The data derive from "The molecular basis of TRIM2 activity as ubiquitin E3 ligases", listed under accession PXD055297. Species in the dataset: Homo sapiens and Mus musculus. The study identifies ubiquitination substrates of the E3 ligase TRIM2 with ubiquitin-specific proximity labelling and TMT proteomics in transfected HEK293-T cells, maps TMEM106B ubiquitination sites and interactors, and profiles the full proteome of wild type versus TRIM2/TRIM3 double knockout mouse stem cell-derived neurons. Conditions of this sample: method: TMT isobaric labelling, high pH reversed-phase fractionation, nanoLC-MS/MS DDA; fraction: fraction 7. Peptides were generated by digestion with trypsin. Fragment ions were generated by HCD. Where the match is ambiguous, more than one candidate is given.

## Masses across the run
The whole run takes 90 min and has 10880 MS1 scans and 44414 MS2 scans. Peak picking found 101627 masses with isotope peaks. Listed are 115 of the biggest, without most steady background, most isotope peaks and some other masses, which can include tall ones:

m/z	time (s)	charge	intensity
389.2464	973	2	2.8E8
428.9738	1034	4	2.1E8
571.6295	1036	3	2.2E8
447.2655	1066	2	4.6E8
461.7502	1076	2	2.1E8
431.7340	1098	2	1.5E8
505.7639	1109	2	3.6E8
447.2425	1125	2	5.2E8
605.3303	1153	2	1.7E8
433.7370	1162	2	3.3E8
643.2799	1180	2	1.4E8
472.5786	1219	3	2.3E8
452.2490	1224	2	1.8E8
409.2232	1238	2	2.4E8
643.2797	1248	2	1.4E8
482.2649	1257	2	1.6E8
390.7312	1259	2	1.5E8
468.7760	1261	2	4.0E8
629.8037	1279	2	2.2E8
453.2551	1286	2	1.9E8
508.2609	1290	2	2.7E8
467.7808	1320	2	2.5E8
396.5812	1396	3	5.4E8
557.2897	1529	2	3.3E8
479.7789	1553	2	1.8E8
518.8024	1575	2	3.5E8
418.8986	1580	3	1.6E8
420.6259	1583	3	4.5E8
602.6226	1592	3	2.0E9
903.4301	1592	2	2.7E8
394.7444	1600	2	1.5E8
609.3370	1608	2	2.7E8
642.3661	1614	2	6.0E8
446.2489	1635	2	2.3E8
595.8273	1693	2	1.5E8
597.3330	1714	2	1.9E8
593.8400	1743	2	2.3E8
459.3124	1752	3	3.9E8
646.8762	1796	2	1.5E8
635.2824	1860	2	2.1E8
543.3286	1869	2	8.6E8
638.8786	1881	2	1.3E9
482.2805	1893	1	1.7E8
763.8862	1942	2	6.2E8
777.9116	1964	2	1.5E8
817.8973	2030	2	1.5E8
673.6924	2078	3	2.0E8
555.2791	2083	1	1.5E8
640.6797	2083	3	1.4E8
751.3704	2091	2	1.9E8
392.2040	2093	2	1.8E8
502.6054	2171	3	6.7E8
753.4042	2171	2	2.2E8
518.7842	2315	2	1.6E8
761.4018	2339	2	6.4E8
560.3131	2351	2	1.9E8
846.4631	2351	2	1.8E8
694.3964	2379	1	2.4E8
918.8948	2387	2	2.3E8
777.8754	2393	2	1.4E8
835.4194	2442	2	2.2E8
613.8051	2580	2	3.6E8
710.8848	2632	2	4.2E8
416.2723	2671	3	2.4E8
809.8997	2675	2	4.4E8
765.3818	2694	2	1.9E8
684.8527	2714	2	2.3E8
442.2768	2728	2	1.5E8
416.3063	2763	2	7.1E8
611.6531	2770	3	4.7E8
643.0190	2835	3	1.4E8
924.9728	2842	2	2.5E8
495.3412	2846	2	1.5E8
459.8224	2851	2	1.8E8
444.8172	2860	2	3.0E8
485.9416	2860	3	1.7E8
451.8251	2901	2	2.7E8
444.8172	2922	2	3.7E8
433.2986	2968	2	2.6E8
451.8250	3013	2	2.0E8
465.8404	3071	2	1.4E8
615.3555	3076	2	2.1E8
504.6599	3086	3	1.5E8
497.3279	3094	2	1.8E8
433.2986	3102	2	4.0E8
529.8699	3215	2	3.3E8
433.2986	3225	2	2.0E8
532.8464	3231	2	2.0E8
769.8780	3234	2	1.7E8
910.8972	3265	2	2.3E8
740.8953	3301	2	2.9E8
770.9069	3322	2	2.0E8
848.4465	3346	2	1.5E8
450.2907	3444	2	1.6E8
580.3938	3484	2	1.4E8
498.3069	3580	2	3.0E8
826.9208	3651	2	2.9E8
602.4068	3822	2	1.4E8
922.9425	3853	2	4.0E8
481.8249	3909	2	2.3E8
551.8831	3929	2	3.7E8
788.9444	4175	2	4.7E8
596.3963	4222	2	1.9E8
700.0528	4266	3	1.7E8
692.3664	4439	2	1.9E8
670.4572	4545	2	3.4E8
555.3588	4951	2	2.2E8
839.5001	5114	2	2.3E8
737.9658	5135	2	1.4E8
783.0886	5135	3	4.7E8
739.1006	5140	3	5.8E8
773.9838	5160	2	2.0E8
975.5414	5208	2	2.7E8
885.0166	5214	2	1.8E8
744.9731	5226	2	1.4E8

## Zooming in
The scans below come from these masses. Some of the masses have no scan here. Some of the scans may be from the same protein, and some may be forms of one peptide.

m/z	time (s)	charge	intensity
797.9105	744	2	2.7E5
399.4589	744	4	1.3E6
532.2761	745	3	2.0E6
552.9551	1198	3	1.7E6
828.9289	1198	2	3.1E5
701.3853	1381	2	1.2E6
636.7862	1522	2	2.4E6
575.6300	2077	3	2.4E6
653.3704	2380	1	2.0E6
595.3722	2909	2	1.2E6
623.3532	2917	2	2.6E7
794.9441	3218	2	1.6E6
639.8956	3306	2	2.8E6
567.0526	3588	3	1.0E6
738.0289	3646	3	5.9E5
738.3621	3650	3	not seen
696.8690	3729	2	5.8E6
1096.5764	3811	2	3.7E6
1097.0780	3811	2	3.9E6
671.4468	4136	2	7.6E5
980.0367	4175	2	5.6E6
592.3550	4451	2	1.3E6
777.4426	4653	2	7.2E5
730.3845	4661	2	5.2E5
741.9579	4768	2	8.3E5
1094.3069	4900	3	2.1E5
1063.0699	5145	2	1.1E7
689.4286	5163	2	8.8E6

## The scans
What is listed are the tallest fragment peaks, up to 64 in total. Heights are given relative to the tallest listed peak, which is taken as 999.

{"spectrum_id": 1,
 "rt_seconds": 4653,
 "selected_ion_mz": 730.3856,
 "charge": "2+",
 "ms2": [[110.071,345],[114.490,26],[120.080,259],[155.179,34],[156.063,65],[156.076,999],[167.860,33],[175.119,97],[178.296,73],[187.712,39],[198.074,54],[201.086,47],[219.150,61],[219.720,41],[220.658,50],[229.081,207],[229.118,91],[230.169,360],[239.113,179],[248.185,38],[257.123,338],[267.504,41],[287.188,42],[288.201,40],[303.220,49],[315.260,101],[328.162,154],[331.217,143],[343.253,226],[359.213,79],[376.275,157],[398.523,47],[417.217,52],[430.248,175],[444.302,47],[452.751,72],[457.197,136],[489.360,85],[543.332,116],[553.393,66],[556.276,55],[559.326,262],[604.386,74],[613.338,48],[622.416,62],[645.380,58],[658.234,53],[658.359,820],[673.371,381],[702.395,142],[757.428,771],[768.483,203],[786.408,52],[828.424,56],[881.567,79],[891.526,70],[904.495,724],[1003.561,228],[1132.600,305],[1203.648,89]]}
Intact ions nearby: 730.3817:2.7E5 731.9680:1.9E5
Top candidate: [TMT6plex]-EAIDVFVEATH [0.99]
Explained peaks: y1 156.076; b4 658.359; b5 757.428; b6 904.495; cleaved tag 230.169; immonium H 110.071; y2 257.123; b8 1132.600; immonium F 120.080; b7 1003.561; y2-H2O 239.113; b2 430.248; y3 328.162; a1 331.217; b3 543.332; internal ID 229.118; b9 1203.648; b1 359.213; y5 556.276; internal EA 201.086

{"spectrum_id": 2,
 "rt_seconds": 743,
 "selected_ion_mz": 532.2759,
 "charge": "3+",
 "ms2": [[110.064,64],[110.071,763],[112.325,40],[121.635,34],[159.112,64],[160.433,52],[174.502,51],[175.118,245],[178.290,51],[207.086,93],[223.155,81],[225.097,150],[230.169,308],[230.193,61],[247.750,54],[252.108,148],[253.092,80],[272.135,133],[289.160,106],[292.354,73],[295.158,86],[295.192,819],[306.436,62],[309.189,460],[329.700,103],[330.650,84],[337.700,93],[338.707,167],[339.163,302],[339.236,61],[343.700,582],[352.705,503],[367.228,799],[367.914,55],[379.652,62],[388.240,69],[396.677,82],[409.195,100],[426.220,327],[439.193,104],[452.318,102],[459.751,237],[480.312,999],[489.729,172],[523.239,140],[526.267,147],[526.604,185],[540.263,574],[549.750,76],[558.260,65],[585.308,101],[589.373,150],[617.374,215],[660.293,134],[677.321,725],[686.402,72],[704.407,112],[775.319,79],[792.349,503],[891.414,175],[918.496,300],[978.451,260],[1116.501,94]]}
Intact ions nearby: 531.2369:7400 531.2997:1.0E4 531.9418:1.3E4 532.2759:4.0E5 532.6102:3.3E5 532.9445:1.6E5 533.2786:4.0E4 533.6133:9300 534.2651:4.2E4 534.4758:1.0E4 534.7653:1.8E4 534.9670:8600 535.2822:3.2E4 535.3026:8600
Top candidate: [TMT6plex]-HLHSVDHNHNR [0.99]
Explained peaks: b2 480.312; b1 367.228; immonium H 110.071; y5 677.321; b4-H2O²⁺ 343.700; y4 540.263; b4²⁺ 352.705; y6 792.349; b3²⁺ 309.189; y3 426.220; cleaved tag 230.169; y5²⁺ 339.163; b6 918.496; y8 978.451; y1 175.118; b6²⁺ 459.751; b3 617.374; p-NH3³⁺ 526.604; y7 891.414; y8²⁺ 489.729; a3 589.373; internal HS 225.097; internal HN 252.108; p-H2O³⁺ 526.267; y4-NH3 523.239; y5-NH3 660.293; y2-NH3 272.135; b4 704.407; y2 289.160; internal HSVD 439.193; a2 452.318; b8²⁺ 585.308; y3-NH3 409.195; internal HS-H2O 207.086; y5-NH3²⁺ 330.650; y6²⁺ 396.677; internal DH 253.092; y6-NH3 775.319; y9-NH3²⁺ 549.750; y9²⁺ 558.260; a1 339.236

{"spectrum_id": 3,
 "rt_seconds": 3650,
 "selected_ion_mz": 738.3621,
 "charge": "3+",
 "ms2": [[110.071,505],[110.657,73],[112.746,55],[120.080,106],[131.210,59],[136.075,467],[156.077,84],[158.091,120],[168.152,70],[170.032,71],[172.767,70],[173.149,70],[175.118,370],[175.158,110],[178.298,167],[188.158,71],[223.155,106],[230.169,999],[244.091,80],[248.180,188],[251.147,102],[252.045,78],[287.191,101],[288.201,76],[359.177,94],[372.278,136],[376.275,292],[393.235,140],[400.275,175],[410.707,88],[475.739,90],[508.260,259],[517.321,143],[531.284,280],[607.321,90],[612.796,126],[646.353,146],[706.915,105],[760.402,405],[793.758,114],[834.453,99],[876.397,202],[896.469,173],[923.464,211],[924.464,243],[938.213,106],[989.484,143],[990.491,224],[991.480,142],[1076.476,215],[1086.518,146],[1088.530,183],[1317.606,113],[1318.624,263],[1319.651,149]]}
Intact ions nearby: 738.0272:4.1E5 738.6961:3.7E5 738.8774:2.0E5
Top candidate: [TMT6plex]-SSIENYYHLETDGALDR with an M+1 precursor [0.99]
Explained peaks: cleaved tag 230.169; immonium H 110.071; immonium Y 136.075; b5 760.402; y1 175.118; y5 531.284; b6 M+1 924.464; y9 M+1 990.491; b6 923.464; y8 876.397; b9-NH3 1319.651; b7 1086.518; b4 646.353; b3 517.321; y9 989.484; y1-NH3 158.091; internal DGA 244.091

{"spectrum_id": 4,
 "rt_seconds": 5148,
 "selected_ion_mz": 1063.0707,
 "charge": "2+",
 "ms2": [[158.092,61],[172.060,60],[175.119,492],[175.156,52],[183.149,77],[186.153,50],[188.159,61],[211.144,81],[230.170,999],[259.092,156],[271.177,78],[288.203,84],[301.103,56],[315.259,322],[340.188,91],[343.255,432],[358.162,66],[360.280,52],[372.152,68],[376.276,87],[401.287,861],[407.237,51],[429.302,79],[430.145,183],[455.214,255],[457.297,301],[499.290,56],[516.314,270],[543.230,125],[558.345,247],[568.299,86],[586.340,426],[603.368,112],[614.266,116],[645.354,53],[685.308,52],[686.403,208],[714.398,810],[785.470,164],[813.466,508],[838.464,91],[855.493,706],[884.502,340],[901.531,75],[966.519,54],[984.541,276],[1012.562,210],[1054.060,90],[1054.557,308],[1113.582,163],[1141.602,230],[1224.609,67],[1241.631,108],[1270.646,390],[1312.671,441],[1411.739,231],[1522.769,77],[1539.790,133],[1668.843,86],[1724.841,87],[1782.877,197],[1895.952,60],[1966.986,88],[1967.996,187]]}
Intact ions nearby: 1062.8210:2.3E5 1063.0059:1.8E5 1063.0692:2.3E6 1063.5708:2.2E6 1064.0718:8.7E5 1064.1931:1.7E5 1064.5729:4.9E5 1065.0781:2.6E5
Top candidate: [TMT6plex]-LNEQVAQEEPLEDLLR [0.99]
Explained peaks: cleaved tag 230.170; y3 401.287; b4 714.398; y7 855.493; b5 813.466; y1 175.119; y11 1312.671; b1 343.255; b3 586.340; b9 1270.646; b6 884.502; a1 315.259; p-NH3²⁺ 1054.557; b2 457.297; y8 984.541; y4 516.314; internal PLED 455.214; a3 558.345; y12 1411.739; b8 1141.602; b7 1012.562; a4 686.403; y15 1782.877; a5 785.470; y9 1113.582; internal EE 259.092; y13 1539.790; y10 1241.631; internal EPL 340.188; y7-NH3 838.464; p-H2O²⁺ 1054.060; b13 1724.841; internal PLEDL 568.299; y14 1668.843; y2 288.203; internal PL 211.144; a2 429.302; y2-NH3 271.177; y13-NH3 1522.769; internal PL-CO 183.149; internal NEQ 372.152; y10-NH3 1224.609; internal LED 358.162; y1-NH3 158.092; y4-NH3 499.290; y8-H2O 966.519; y5 645.354

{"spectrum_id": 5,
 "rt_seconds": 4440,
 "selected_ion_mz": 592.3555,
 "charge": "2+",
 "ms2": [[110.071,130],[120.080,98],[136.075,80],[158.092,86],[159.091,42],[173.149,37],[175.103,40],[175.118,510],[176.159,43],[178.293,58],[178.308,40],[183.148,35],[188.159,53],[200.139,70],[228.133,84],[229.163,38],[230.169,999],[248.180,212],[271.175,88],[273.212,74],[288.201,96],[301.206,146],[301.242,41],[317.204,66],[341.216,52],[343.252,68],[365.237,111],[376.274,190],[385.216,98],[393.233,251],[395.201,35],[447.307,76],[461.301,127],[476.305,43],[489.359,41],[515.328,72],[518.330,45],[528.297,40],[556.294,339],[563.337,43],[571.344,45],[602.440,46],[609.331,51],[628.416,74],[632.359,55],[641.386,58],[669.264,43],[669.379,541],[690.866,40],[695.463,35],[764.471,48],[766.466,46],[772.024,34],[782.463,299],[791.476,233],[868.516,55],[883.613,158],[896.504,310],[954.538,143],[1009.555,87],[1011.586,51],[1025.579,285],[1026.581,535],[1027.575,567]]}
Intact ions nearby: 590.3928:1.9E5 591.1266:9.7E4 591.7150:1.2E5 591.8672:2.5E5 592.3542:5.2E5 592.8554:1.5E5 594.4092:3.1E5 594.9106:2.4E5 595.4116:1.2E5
Top candidate: [TMT6plex]-YYLLNIR [0.99]
Explained peaks: cleaved tag 230.169; b3 669.379; y1 175.118; b2 556.294; b5 896.504; b4 782.463; b1 393.233; y6 791.476; a1 365.237; y3-NH3 385.216; y2 288.201; y2-NH3 271.175; y1-NH3 158.092; immonium Y 136.075; y5 628.416; y4 515.328; a3 641.386; internal LLN 341.216; a2 528.297

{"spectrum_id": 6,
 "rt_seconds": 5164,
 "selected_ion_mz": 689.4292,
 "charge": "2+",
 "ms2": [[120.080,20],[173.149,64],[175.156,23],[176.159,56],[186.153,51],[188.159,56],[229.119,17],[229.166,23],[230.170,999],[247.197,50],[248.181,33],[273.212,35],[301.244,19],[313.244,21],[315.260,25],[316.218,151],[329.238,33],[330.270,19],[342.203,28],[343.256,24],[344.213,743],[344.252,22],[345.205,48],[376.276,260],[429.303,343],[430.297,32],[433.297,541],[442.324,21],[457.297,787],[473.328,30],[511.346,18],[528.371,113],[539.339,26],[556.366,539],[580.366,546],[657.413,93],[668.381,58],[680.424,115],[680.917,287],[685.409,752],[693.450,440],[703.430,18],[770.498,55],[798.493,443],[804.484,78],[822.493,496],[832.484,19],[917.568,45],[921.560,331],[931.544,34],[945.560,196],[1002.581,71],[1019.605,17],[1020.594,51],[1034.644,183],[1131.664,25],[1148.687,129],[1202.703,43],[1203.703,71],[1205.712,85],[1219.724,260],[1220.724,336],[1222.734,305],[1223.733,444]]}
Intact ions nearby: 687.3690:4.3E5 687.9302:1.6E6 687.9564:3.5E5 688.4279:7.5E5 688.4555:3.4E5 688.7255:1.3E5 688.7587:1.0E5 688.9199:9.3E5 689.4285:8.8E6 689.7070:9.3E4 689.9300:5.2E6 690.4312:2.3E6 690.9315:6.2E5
Top candidate: [TMT6plex]-NLVELFGK[TMT6plex] [0.99]
Explained peaks: cleaved tag 230.170; b2 457.297; b4 685.409; b1 344.213; y3 580.366; y2 433.297; b3 556.366; y5 822.493; b5 798.493; y4 693.450; a2 429.303; y6 921.560; p-NH3²⁺ 680.917; y1 376.276; b6 945.560; y7 1034.644; a1 316.218; p-H2O²⁺ 680.424; a3 528.371; a4 657.413; y5-H2O 804.484; b7 1002.581; b4-NH3 668.381; a5 770.498; a6 917.568; internal LVE 342.203; b3-NH3 539.339; immonium F 120.080; internal VE 229.119

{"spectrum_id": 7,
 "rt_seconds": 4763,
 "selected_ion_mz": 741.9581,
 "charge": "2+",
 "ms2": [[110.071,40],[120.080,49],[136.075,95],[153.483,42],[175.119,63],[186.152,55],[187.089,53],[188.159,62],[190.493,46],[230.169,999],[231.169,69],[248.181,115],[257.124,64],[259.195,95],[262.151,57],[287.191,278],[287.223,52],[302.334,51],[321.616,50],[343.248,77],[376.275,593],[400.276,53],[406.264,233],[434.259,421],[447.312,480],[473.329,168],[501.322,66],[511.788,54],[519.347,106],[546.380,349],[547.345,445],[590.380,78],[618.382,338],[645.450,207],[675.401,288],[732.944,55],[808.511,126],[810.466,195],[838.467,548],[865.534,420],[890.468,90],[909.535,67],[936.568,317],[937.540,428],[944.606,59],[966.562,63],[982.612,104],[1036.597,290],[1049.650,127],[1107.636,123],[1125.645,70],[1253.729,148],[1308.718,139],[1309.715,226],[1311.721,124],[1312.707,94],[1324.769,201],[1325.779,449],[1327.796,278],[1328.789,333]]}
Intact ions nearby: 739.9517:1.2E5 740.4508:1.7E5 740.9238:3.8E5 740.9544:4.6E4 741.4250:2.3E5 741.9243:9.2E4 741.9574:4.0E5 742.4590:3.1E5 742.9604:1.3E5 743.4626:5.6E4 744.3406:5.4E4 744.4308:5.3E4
Top candidate: [TMT6plex]-GFLAGYVVAK[TMT6plex] [0.99]
Explained peaks: cleaved tag 230.169; y1 376.275; b6 838.467; y2 447.312; b3 547.345; b7 937.540; b2 434.259; y6 865.534; y3 546.380; b4 618.382; y7 936.568; b8 1036.597; b5 675.401; b1 287.191; a2 406.264; y4 645.450; a6 810.466; y8 1049.650; y5 808.511; b9 1107.636; a3 519.347; a1 259.195; immonium Y 136.075; a7 909.535; p-H2O²⁺ 732.944; immonium F 120.080

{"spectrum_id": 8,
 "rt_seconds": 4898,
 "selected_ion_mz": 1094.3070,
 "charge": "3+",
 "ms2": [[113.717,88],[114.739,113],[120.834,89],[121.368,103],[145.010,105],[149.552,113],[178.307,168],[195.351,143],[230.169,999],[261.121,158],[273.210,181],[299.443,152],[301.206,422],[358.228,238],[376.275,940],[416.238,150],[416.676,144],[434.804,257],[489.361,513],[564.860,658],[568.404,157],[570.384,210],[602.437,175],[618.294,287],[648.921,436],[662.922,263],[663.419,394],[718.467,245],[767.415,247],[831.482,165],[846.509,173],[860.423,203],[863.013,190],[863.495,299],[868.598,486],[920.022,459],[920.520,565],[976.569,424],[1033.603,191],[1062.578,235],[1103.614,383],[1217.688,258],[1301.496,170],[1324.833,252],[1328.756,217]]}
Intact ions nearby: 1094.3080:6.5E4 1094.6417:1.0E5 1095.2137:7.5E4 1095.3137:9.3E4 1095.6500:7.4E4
Top candidate: [TMT6plex]-APLK[TMT6plex]PYPVPTSDNILIQEQTQLK[TMT6plex] [0.99]
Explained peaks: cleaved tag 230.169; y1 376.275; b6²⁺ 564.860; b13²⁺ M+1 920.520; y2 489.361; b4 868.598; b13²⁺ 920.022; b14²⁺ 976.569; b1 301.206; b8²⁺ M+1 663.419; y7 1103.614; b8²⁺ 662.922; b4²⁺ 434.804; b8 1324.833; y4 718.467; b12²⁺ 863.013; a1 273.210; y5 846.509; internal PY 261.121; internal PLK[TMT6plex] 568.404

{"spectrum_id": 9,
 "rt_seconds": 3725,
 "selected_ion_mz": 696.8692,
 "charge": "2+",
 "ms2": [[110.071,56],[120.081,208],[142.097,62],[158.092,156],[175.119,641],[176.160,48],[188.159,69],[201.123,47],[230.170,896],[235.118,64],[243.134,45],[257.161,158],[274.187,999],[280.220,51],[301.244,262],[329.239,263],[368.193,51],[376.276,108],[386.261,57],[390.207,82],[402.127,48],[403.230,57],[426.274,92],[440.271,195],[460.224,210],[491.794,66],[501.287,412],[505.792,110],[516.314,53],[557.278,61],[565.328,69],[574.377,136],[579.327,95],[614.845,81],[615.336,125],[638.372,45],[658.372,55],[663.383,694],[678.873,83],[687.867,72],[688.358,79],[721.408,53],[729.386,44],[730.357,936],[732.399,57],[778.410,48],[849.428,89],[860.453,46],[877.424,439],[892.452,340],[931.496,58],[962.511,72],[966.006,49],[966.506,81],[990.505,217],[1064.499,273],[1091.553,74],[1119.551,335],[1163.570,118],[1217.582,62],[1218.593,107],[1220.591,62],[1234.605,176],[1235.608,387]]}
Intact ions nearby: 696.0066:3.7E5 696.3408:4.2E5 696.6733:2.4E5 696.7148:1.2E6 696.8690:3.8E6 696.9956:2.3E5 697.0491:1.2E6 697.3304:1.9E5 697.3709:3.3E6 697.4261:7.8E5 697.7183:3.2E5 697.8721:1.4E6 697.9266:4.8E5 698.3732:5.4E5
Top candidate: [TMT6plex]-VGDNDFLEVR [0.99]
Explained peaks: y2 274.187; b5 730.357; cleaved tag 230.170; y5 663.383; y1 175.119; b6 877.424; b3 501.287; y7 892.452; b8 1119.551; y9 1064.499; b1 329.239; a1 301.244; b7 990.505; immonium F 120.081; y2-NH3 257.161; y1-NH3 158.092; b4 615.336; a6 849.428; p-NH3²⁺ 688.358; a8 1091.553; a7 962.511; p-H2O²⁺ 687.867; y3 403.230; b2 386.261; y4 516.314; internal GDND 402.127; y6 778.410; internal LE 243.134

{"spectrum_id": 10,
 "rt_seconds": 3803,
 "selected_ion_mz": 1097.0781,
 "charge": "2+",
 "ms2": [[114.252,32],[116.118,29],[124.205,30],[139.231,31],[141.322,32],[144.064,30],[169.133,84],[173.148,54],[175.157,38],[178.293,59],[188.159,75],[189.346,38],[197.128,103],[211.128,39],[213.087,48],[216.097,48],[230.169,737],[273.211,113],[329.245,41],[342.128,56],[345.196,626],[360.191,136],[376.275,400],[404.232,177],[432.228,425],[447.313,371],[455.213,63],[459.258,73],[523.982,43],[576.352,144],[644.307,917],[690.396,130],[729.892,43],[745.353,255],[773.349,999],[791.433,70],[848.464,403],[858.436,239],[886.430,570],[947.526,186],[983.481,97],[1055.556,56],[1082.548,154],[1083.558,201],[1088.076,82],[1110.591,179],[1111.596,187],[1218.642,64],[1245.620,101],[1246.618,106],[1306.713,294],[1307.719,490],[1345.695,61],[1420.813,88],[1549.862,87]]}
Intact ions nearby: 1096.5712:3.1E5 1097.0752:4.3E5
Top candidate: [TMT6plex]-DSPDELPVYVGTNEAK[TMT6plex] with an M+1 precursor [0.99]
Explained peaks: b5 773.349; b4 644.307; cleaved tag 230.169; b1 345.196; b6 886.430; y10 M+1 1307.719; b2 432.228; y6 848.464; y1 376.275; y2 447.313; y10 1306.713; a5 745.353; a6 858.436; b8 M+1 1083.558; y8 M+1 1111.596; y7 947.526; y8 1110.591; a2 404.232; b8 1082.548; y3 576.352; internal PVY 360.191; y4 690.396; b9 M+1 1246.618; internal PV 197.128; b9 1245.620; b7 983.481; internal PV-CO 169.133; internal PVYV 459.258; y5 791.433; internal PDEL 455.213; internal PDE 342.128; internal PD 213.087; internal TN 216.097

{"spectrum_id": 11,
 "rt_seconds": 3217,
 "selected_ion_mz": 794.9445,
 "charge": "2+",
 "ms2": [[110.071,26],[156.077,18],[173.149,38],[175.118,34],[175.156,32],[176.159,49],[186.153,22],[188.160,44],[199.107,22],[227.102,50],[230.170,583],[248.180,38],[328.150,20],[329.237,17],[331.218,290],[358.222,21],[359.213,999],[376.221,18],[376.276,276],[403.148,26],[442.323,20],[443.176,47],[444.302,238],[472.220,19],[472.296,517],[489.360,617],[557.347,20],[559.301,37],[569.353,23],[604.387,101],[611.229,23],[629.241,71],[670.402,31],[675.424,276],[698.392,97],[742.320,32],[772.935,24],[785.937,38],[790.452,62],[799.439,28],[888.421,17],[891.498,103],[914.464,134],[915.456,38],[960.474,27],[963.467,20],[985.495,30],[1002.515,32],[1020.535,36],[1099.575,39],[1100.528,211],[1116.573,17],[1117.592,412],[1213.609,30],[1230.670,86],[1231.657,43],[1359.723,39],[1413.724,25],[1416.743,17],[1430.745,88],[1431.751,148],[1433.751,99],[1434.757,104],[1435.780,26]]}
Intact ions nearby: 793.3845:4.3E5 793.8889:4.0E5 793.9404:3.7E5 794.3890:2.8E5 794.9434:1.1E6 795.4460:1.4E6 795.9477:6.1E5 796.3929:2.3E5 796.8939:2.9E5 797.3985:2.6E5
Top candidate: [TMT6plex]-ELPETDADLK[TMT6plex] [0.99]
Explained peaks: b1 359.213; y2 489.360; cleaved tag 230.170; b2 472.296; y8 1117.592; a1 331.218; y4 675.424; y1 376.276; a2 444.302; b8 1100.528; b6 914.464; y6 891.498; y3 604.387; b4 698.392; y9 1230.670; internal PETDAD 629.241; y5 790.452; internal PE 227.102; internal PETD 443.176; y8-H2O 1099.575; p-H2O²⁺ 785.937; y8²⁺ 559.301; y7 1020.535; b9 1213.609; b7 985.495; b5 799.439; internal TDAD 403.148; b3 569.353; internal PE-CO 199.107; internal PET 328.150

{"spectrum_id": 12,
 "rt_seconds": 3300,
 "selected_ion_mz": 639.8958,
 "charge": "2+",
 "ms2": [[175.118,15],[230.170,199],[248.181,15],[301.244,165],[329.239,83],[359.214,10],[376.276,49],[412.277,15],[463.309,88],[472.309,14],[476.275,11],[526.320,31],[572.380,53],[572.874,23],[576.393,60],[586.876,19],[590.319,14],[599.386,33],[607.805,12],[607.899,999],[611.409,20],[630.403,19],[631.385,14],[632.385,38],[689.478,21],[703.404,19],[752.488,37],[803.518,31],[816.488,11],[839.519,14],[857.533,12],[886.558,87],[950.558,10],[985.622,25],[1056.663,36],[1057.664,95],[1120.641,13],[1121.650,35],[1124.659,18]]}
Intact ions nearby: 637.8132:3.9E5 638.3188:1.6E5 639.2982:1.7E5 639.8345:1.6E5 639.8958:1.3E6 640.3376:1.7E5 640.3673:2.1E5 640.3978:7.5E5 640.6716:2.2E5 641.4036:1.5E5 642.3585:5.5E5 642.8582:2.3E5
Top candidate: [TMT6plex]-VM[Oxidation]NLISK[TMT6plex] [0.99]
Explained peaks: p-CH4SO²⁺ 607.899; cleaved tag 230.170; a1 301.244; y2 463.309; y6-CH4SO 886.558; b1 329.239; y3 576.393; y1 376.276; b5-CH4SO 752.488; b3-CH4SO 526.320; y5 803.518; y4 689.478; b4 703.404; b2-CH4SO 412.277; p-NH3²⁺ 631.385; b6-CH4SO 839.519; b3 590.319; b5 816.488; b2 476.275; y6 950.558

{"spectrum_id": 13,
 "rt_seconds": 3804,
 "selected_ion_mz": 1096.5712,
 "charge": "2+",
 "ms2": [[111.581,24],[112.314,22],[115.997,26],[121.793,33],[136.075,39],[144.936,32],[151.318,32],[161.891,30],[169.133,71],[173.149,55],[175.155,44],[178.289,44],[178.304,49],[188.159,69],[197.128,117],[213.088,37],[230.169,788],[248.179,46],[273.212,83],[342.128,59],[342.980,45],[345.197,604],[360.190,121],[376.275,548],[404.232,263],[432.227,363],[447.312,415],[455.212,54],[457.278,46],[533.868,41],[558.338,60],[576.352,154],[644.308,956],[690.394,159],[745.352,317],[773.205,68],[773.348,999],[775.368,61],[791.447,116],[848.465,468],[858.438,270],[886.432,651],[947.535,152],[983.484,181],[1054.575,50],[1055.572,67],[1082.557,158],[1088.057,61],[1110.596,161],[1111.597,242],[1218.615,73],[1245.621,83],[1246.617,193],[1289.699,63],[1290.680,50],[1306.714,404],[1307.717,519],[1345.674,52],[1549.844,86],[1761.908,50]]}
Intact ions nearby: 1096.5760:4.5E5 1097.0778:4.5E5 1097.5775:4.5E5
Top candidate: [TMT6plex]-DSPDELPVYVGTNEAK[TMT6plex] [0.90]
Explained peaks: b5 773.348; b4 644.308; cleaved tag 230.169; b6 886.432; b1 345.197; y1 376.275; y10 M+1 1307.717; y6 848.465; y2 447.312; y10 1306.714; b2 432.227; a5 745.352; a6 858.438; a2 404.232; b7 983.484; y8 1110.596; y4 690.394; b8 1082.557; y3 576.352; y7 947.535; internal PVY 360.190; internal PV 197.128; y5 791.447; b9 1245.621; internal PV-CO 169.133; y10-NH3 1289.699; p-NH3²⁺ 1088.057; y3-H2O 558.338; internal PDE 342.128; internal PDEL 455.212; immonium Y 136.075; internal PD 213.088

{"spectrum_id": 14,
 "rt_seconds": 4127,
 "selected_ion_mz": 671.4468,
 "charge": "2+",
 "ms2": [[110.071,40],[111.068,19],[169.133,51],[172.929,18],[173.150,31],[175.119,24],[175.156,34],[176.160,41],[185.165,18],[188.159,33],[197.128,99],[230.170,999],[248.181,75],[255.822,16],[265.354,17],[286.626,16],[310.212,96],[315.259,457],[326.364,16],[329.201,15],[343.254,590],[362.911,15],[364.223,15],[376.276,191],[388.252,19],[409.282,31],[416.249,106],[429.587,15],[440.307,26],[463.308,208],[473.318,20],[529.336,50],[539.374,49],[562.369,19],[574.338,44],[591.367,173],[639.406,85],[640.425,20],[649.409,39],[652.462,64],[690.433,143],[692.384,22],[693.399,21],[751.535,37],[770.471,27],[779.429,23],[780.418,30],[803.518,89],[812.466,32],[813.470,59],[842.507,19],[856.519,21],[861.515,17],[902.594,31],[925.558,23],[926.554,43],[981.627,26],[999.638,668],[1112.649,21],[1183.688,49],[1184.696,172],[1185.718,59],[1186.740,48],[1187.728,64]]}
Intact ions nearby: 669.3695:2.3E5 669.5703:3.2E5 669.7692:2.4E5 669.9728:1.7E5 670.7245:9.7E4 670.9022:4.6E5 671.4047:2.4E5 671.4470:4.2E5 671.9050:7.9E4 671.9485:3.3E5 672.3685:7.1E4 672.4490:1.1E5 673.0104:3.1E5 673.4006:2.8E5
Top candidate: [TMT6plex]-IPVLVQSK[TMT6plex] [0.99]
Explained peaks: cleaved tag 230.170; y7 999.638; b1 343.254; a1 315.259; y2 463.308; y1 376.276; y3 591.367; y4 690.433; internal PV 197.128; internal PVL 310.212; y5 803.518; b4 652.462; internal PV-CO 169.133; b3 539.374; y3-NH3 574.338; b5 751.535; y6 902.594; internal PVLV 409.282; y7-H2O 981.627; b2 440.307

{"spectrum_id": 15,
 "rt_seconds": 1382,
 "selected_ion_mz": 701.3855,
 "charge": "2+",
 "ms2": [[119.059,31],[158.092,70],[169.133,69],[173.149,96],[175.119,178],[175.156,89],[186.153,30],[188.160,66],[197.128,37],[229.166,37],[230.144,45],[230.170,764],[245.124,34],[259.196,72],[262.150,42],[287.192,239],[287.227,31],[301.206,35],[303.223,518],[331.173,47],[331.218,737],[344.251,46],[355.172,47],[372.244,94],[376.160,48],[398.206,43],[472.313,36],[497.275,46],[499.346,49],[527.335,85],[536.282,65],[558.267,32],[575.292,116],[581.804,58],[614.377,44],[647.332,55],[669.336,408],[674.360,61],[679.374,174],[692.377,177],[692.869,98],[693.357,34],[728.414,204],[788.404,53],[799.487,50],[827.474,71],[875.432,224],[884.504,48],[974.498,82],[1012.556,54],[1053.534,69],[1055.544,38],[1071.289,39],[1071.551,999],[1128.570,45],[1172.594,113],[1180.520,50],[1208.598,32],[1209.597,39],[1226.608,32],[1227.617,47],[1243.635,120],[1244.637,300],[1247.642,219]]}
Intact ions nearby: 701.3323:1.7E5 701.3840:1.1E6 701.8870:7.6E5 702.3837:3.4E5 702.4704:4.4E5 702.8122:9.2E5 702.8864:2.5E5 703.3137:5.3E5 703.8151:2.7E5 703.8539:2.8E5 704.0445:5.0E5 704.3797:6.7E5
Top candidate: [TMT6plex]-TPVSNVGQQSR [0.99]
Explained peaks: y10 1071.551; cleaved tag 230.170; b1 331.218; a1 303.223; y8 875.432; b5 728.414; y1 175.119; p-H2O²⁺ 692.377; y5 575.292; p-NH3²⁺ 692.869; b3 527.335; y9 974.498; b6 827.474; y1-NH3 158.092; y10-H2O 1053.534; internal PV-CO 169.133; y10²⁺ 536.282; y6 674.360; b8 1012.556; y7 788.404; a6 799.487; a3 499.346; b7 884.504; internal PVSNV 497.275; b4 614.377; internal PVSN 398.206; y2 262.150; internal PV 197.128; y2-NH3 245.124; y5-NH3 558.267

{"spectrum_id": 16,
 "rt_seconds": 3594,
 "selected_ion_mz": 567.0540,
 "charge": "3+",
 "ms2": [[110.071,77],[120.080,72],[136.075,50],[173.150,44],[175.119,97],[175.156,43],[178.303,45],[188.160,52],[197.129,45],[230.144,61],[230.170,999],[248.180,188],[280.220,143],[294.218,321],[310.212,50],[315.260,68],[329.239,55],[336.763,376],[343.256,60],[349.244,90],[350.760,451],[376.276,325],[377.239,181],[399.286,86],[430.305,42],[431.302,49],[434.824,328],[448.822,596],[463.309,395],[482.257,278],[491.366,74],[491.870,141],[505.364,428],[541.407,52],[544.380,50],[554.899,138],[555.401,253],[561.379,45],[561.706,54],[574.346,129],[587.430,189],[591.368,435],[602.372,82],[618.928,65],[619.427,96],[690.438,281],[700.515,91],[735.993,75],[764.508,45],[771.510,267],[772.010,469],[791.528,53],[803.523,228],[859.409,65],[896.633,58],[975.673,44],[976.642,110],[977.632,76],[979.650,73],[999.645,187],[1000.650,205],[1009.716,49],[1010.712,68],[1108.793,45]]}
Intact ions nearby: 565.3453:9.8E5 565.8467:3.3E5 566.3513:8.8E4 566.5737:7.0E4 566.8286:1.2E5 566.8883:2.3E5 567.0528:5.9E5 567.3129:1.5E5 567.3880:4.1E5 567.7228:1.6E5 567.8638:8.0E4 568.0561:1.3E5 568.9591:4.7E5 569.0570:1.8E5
Relative to scan 14, this peptide measures about 357.26 Da heavier. The peaks in common include scan 14's y1, y2, y3, y4, y5 and y7. Moved by the same mass: scan 14's b1 to 700.515 (b2 here), b3 to 896.633 (b4 here), b4 to 1009.716 (b5 here), b5 to 1108.793 (b6 here).
Top candidate: [TMT6plex]-K[TMT6plex]IPVLVQSK[TMT6plex] [0.99]
Explained peaks: cleaved tag 230.170; b4²⁺ 448.822; b2²⁺ 350.760; y3 591.368; b5²⁺ 505.364; y2 463.309; y1 376.276; b1²⁺ 294.218; y4 690.438; y5 803.523; y7 M+1 1000.650; b1 587.430; y7 999.645; b6²⁺ 554.899; y3-NH3 574.346; b7²⁺ M+1 619.427; b2 700.515; b3²⁺ 399.286; b7²⁺ 618.928; b4 896.633; internal IPV 310.212; b5 1009.716; internal PV 197.129; p-NH3³⁺ 561.379; b6 1108.793

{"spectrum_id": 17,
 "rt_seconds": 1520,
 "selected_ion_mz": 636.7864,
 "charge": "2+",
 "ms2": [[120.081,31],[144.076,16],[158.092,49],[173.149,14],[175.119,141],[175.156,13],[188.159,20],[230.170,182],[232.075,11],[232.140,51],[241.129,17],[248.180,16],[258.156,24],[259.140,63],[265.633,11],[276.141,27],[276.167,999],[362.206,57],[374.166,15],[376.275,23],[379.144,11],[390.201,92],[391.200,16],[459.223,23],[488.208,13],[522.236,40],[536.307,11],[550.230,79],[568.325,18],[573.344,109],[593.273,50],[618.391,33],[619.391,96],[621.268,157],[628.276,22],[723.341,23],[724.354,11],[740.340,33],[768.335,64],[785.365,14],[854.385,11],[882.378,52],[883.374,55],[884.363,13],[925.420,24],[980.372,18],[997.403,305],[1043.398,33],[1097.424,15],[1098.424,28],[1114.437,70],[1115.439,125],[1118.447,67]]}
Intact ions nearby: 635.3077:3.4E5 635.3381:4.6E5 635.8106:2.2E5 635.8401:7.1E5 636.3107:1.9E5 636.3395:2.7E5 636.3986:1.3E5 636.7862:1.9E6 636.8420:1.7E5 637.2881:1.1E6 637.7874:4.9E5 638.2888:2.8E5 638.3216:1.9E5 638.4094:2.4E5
Top candidate: [TMT6plex]-C[Carbamidomethyl]C[Carbamidomethyl]AFNDTR [0.99]
Explained peaks: y2 276.167; b6 997.403; cleaved tag 230.170; b3 621.268; y1 175.119; b1 390.201; b2 550.230; b4 768.335; y2-NH3 259.140; a1 362.206; y7 883.374; b5 882.378; a3 593.273; y1-NH3 158.092; a2 522.236; a4 740.340; immonium F 120.081; y2-H2O 258.156; y6 723.341; p-NH3²⁺ 628.276; b6-NH3 980.372; y3-NH3 374.166; y4-NH3 488.208; internal C[Carbamidomethyl]A 232.075; a5 854.385; internal C[Carbamidomethyl]AF 379.144

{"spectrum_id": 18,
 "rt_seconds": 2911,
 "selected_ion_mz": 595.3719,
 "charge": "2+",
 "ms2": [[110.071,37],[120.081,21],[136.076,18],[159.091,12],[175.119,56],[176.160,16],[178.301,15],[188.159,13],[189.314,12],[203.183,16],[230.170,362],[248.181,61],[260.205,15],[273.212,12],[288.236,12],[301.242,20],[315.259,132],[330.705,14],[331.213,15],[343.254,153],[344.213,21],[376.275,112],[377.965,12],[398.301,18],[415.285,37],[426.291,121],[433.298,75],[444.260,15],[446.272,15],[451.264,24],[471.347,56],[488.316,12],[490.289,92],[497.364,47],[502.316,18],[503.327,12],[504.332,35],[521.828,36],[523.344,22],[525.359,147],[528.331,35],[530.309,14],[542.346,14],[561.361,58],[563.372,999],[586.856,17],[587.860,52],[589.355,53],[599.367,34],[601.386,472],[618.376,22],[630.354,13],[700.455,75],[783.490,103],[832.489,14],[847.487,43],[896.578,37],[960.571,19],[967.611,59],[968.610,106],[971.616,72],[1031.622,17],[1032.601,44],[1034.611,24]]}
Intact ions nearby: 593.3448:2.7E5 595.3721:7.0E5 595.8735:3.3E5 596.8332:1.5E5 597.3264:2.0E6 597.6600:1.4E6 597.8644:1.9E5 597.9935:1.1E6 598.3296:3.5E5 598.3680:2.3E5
Top candidate: [TMT6plex]-LM[Oxidation]VPAGK[TMT6plex] [0.99]
Explained peaks: p-CH4SO²⁺ 563.372; y4 601.386; cleaved tag 230.170; b1 343.254; b3-CH4SO 525.359; a1 315.259; b2-CH4SO 426.291; y1 376.275; y6-CH4SO 783.490; b2 490.289; y2 433.298; y5 700.455; a3 561.361; b3 589.355; y6 847.487; y2-H2O 415.285; y3 504.332; p-NH3²⁺ 586.856

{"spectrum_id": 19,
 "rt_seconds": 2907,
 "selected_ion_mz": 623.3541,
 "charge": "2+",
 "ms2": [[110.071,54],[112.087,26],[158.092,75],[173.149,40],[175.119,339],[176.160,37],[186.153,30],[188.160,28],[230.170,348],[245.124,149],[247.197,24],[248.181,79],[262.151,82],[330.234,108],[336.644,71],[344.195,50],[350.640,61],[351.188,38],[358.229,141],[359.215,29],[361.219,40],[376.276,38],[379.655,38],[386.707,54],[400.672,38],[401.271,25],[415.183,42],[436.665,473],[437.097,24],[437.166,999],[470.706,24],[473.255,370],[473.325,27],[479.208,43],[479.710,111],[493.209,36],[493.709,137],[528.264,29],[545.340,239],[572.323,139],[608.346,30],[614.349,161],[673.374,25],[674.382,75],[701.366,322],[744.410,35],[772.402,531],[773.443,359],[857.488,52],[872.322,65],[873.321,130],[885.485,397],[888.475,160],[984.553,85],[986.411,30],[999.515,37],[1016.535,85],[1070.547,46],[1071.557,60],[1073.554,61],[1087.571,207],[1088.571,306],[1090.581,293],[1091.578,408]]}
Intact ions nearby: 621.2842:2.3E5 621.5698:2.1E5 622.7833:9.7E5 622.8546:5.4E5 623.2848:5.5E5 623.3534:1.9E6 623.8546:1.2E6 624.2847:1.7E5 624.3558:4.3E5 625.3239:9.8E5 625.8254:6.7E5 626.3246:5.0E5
Top candidate: [TMT6plex]-QDVEALVSR [0.99]
Explained peaks: b5 772.402; b6 885.485; b2 473.255; cleaved tag 230.170; y1 175.119; b4 701.366; y5 545.340; p-H2O²⁺ 614.349; y8 888.475; y2-NH3 245.124; b1 358.229; b3 572.323; a1 330.234; b7 984.553; y2 262.151; y6 674.382; y1-NH3 158.092; a6 857.488; y3-NH3 344.195; internal DVEA 415.183; y3 361.219; a5 744.410; immonium R-NH3 112.087; a4 673.374

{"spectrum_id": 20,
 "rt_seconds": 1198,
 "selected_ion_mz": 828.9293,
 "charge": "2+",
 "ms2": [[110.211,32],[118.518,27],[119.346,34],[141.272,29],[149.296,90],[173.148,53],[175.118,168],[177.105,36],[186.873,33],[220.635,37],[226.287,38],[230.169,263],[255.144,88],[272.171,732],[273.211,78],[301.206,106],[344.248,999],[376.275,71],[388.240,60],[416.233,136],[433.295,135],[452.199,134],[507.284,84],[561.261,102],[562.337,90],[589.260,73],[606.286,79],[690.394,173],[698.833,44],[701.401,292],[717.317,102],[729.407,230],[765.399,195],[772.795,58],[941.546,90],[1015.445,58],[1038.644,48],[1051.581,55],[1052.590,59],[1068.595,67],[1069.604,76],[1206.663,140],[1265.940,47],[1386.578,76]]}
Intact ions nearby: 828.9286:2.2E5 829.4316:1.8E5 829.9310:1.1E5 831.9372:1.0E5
Top candidate: [TMT6plex]-AC[Trioxidation]HQLHQEGK[TMT6plex] [0.90]
Explained peaks: cleaved tag 230.169; y4 690.394; y2 433.295; b2 452.199; b1 301.206; b4 717.317; a3 561.261; y3 562.337; a1 273.211; y7 M+1 1069.604; b3 589.260; y1 376.275; y7 1068.595

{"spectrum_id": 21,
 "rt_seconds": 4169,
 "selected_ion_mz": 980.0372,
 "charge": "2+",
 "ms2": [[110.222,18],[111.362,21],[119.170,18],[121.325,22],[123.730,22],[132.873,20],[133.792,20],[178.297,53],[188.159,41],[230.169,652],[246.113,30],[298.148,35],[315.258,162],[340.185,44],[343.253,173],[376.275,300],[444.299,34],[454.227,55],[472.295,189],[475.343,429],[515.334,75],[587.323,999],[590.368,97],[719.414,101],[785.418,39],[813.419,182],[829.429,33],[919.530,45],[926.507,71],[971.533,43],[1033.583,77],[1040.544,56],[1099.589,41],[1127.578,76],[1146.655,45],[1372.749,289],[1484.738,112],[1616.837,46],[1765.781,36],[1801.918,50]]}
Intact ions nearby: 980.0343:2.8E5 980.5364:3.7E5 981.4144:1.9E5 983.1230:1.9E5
Top candidate: [TMT6plex]-IEDPEINSIEDVK[TMT6plex] [0.99]
Explained peaks: b3 587.323; cleaved tag 230.169; y2 475.343; y1 376.275; y10 1372.749; b2 472.295; b5 813.419; b1 343.253; a1 315.258; b11 1484.738; y4 719.414; y3 590.368; y7 1033.583; b8 1127.578; b6 926.507; b7 1040.544; internal PEIN 454.227; y12 1616.837; y8 1146.655; y6 919.530; internal PEI 340.185; p-NH3²⁺ 971.533; a8 1099.589; a5 785.418; a2 444.299

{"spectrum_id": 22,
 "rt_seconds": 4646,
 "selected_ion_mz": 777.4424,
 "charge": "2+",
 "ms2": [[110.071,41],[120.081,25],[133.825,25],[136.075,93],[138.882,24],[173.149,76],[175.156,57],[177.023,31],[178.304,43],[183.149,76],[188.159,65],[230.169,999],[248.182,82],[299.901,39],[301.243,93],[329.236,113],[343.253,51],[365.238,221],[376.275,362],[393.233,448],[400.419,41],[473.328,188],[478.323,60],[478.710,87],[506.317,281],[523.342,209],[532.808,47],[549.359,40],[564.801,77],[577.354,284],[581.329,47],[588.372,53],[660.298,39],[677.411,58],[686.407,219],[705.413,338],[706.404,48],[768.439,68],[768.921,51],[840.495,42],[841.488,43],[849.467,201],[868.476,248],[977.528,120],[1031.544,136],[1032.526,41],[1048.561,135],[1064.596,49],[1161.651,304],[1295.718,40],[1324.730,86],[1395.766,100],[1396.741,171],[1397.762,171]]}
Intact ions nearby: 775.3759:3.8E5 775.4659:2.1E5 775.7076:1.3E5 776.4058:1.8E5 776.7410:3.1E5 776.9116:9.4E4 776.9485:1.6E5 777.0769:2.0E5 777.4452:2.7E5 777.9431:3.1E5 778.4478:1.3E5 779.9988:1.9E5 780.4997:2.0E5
Top candidate: [TMT6plex]-YLAQYYFK[TMT6plex] [0.99]
Explained peaks: cleaved tag 230.169; b1 393.233; y1 376.275; b4 705.413; y7 1161.651; b3 577.354; b2 506.317; b5 868.476; a1 365.238; y3 686.407; y2 523.342; y4 849.467; b6 1031.544; y6 1048.561; y5 977.528; immonium Y 136.075; p-H2O²⁺ 768.439; a2 478.323; p-NH3²⁺ 768.921; y7²⁺ 581.329; a3 549.359; immonium F 120.081

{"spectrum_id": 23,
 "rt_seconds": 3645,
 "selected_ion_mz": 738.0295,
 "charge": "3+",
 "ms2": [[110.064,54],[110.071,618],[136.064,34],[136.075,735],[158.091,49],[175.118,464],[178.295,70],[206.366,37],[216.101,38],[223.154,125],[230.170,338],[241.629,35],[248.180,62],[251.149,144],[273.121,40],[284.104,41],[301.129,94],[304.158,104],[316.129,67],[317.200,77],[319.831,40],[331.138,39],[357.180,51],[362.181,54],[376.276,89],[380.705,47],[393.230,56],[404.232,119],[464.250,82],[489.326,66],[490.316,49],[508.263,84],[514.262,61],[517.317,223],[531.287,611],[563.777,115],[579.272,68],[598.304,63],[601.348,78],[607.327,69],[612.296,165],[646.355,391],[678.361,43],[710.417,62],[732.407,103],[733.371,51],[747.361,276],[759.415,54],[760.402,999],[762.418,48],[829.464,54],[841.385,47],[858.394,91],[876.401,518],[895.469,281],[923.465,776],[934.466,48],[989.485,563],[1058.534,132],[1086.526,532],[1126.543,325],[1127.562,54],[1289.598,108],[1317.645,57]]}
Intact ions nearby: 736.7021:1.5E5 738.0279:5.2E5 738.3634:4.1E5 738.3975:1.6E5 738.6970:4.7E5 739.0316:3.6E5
Top candidate: [TMT6plex]-SSIENYYHLETDGALDR [0.99]
Explained peaks: b5 760.402; b6 923.465; immonium Y 136.075; immonium H 110.071; y5 531.287; y9 989.485; b7 1086.526; y8 876.401; y1 175.118; b4 646.355; cleaved tag 230.170; y10 1126.543; a6 895.469; y7 747.361; b3 517.317; b8²⁺ 612.296; internal HL 251.149; a7 1058.534; internal HL-CO 223.154; b2 404.232; y10²⁺ 563.777; y11 1289.598; a5 732.407; internal YH 301.129; y8-H2O 858.394; b1 317.200; a3 489.326; y5-NH3 514.262; y1-NH3 158.091; y2-NH3 273.121

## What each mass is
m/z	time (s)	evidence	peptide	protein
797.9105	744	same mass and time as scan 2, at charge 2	[TMT6plex]-HLHSVDHNHNR	Akap8
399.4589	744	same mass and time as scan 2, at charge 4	[TMT6plex]-HLHSVDHNHNR	Akap8
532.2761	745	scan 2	[TMT6plex]-HLHSVDHNHNR	Akap8
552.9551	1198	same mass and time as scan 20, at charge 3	[TMT6plex]-AC[Trioxidation]HQLHQEGK[TMT6plex]	Akr7a2 (or a close relative)
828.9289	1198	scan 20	[TMT6plex]-AC[Trioxidation]HQLHQEGK[TMT6plex]	Akr7a2 (or a close relative)
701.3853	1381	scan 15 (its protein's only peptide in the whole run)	[TMT6plex]-TPVSNVGQQSR	Tasor2 (rests on one peptide)
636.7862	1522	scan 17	[TMT6plex]-C[Carbamidomethyl]C[Carbamidomethyl]AFNDTR	Cdc23
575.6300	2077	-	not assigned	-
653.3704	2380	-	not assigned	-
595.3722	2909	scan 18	[TMT6plex]-LM[Oxidation]VPAGK[TMT6plex]	Dhrs1
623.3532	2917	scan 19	[TMT6plex]-QDVEALVSR	Itm2a
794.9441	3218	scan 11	[TMT6plex]-ELPETDADLK[TMT6plex]	Hpf1 (or a close relative)
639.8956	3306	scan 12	[TMT6plex]-VM[Oxidation]NLISK[TMT6plex]	St13 (or a close relative)
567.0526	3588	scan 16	[TMT6plex]-K[TMT6plex]IPVLVQSK[TMT6plex]	Gtpbp1
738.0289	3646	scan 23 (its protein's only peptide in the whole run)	[TMT6plex]-SSIENYYHLETDGALDR	Pcdhb19 (rests on one peptide)
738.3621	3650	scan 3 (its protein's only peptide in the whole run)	[TMT6plex]-SSIENYYHLETDGALDR with an M+1 precursor	Pcdhb19 (rests on one peptide)
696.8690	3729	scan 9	[TMT6plex]-VGDNDFLEVR	Gtpbp1
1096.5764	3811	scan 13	[TMT6plex]-DSPDELPVYVGTNEAK[TMT6plex]	Hpf1
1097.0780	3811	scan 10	[TMT6plex]-DSPDELPVYVGTNEAK[TMT6plex] with an M+1 precursor	Hpf1
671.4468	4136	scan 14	[TMT6plex]-IPVLVQSK[TMT6plex]	Gtpbp1
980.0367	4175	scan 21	[TMT6plex]-IEDPEINSIEDVK[TMT6plex]	Pdcd11
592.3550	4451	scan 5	[TMT6plex]-YYLLNIR	Wls
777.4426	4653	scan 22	[TMT6plex]-YLAQYYFK[TMT6plex]	Cdc23
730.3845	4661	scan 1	[TMT6plex]-EAIDVFVEATH	Cdc23
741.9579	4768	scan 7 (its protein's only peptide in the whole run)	[TMT6plex]-GFLAGYVVAK[TMT6plex]	SLC35A4 (rests on one peptide)
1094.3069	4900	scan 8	[TMT6plex]-APLK[TMT6plex]PYPVPTSDNILIQEQTQLK[TMT6plex]	Iars1
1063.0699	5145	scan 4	[TMT6plex]-LNEQVAQEEPLEDLLR	Pdcd11
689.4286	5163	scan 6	[TMT6plex]-NLVELFGK[TMT6plex]	Itm2a

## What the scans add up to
- Scans 1, 17 and 22: 3 peptides of Cell division cycle protein 23 homolog (Cdc23, Q8BGZ4). These scans cover residues 187-197, 515-522 and 536-543 of its 597 residues.
- Scans 4 and 21: 2 peptides of Protein RRP5 homolog (Pdcd11, Q6NS46). These scans cover residues 123-138 and 1321-1333 of its 1862 residues.
- Scans 6 and 19: 2 peptides of Integral membrane protein 2A (Itm2a, Q61500). These scans cover residues 19-27 and 175-182 of its 263 residues.
- Scans 9, 14 and 16: 3 peptides of GTP-binding protein 1 (Gtpbp1, O08582). These scans cover residues 153-162 and 336-344 of its 668 residues.
- Scans 10, 11 and 13: 2 peptides of Histone PARylation factor 1 (Hpf1, Q8CFE2). These scans cover residues 134-149 and 240-249 of its 346 residues. 1 of the peptides could also come from a close relative.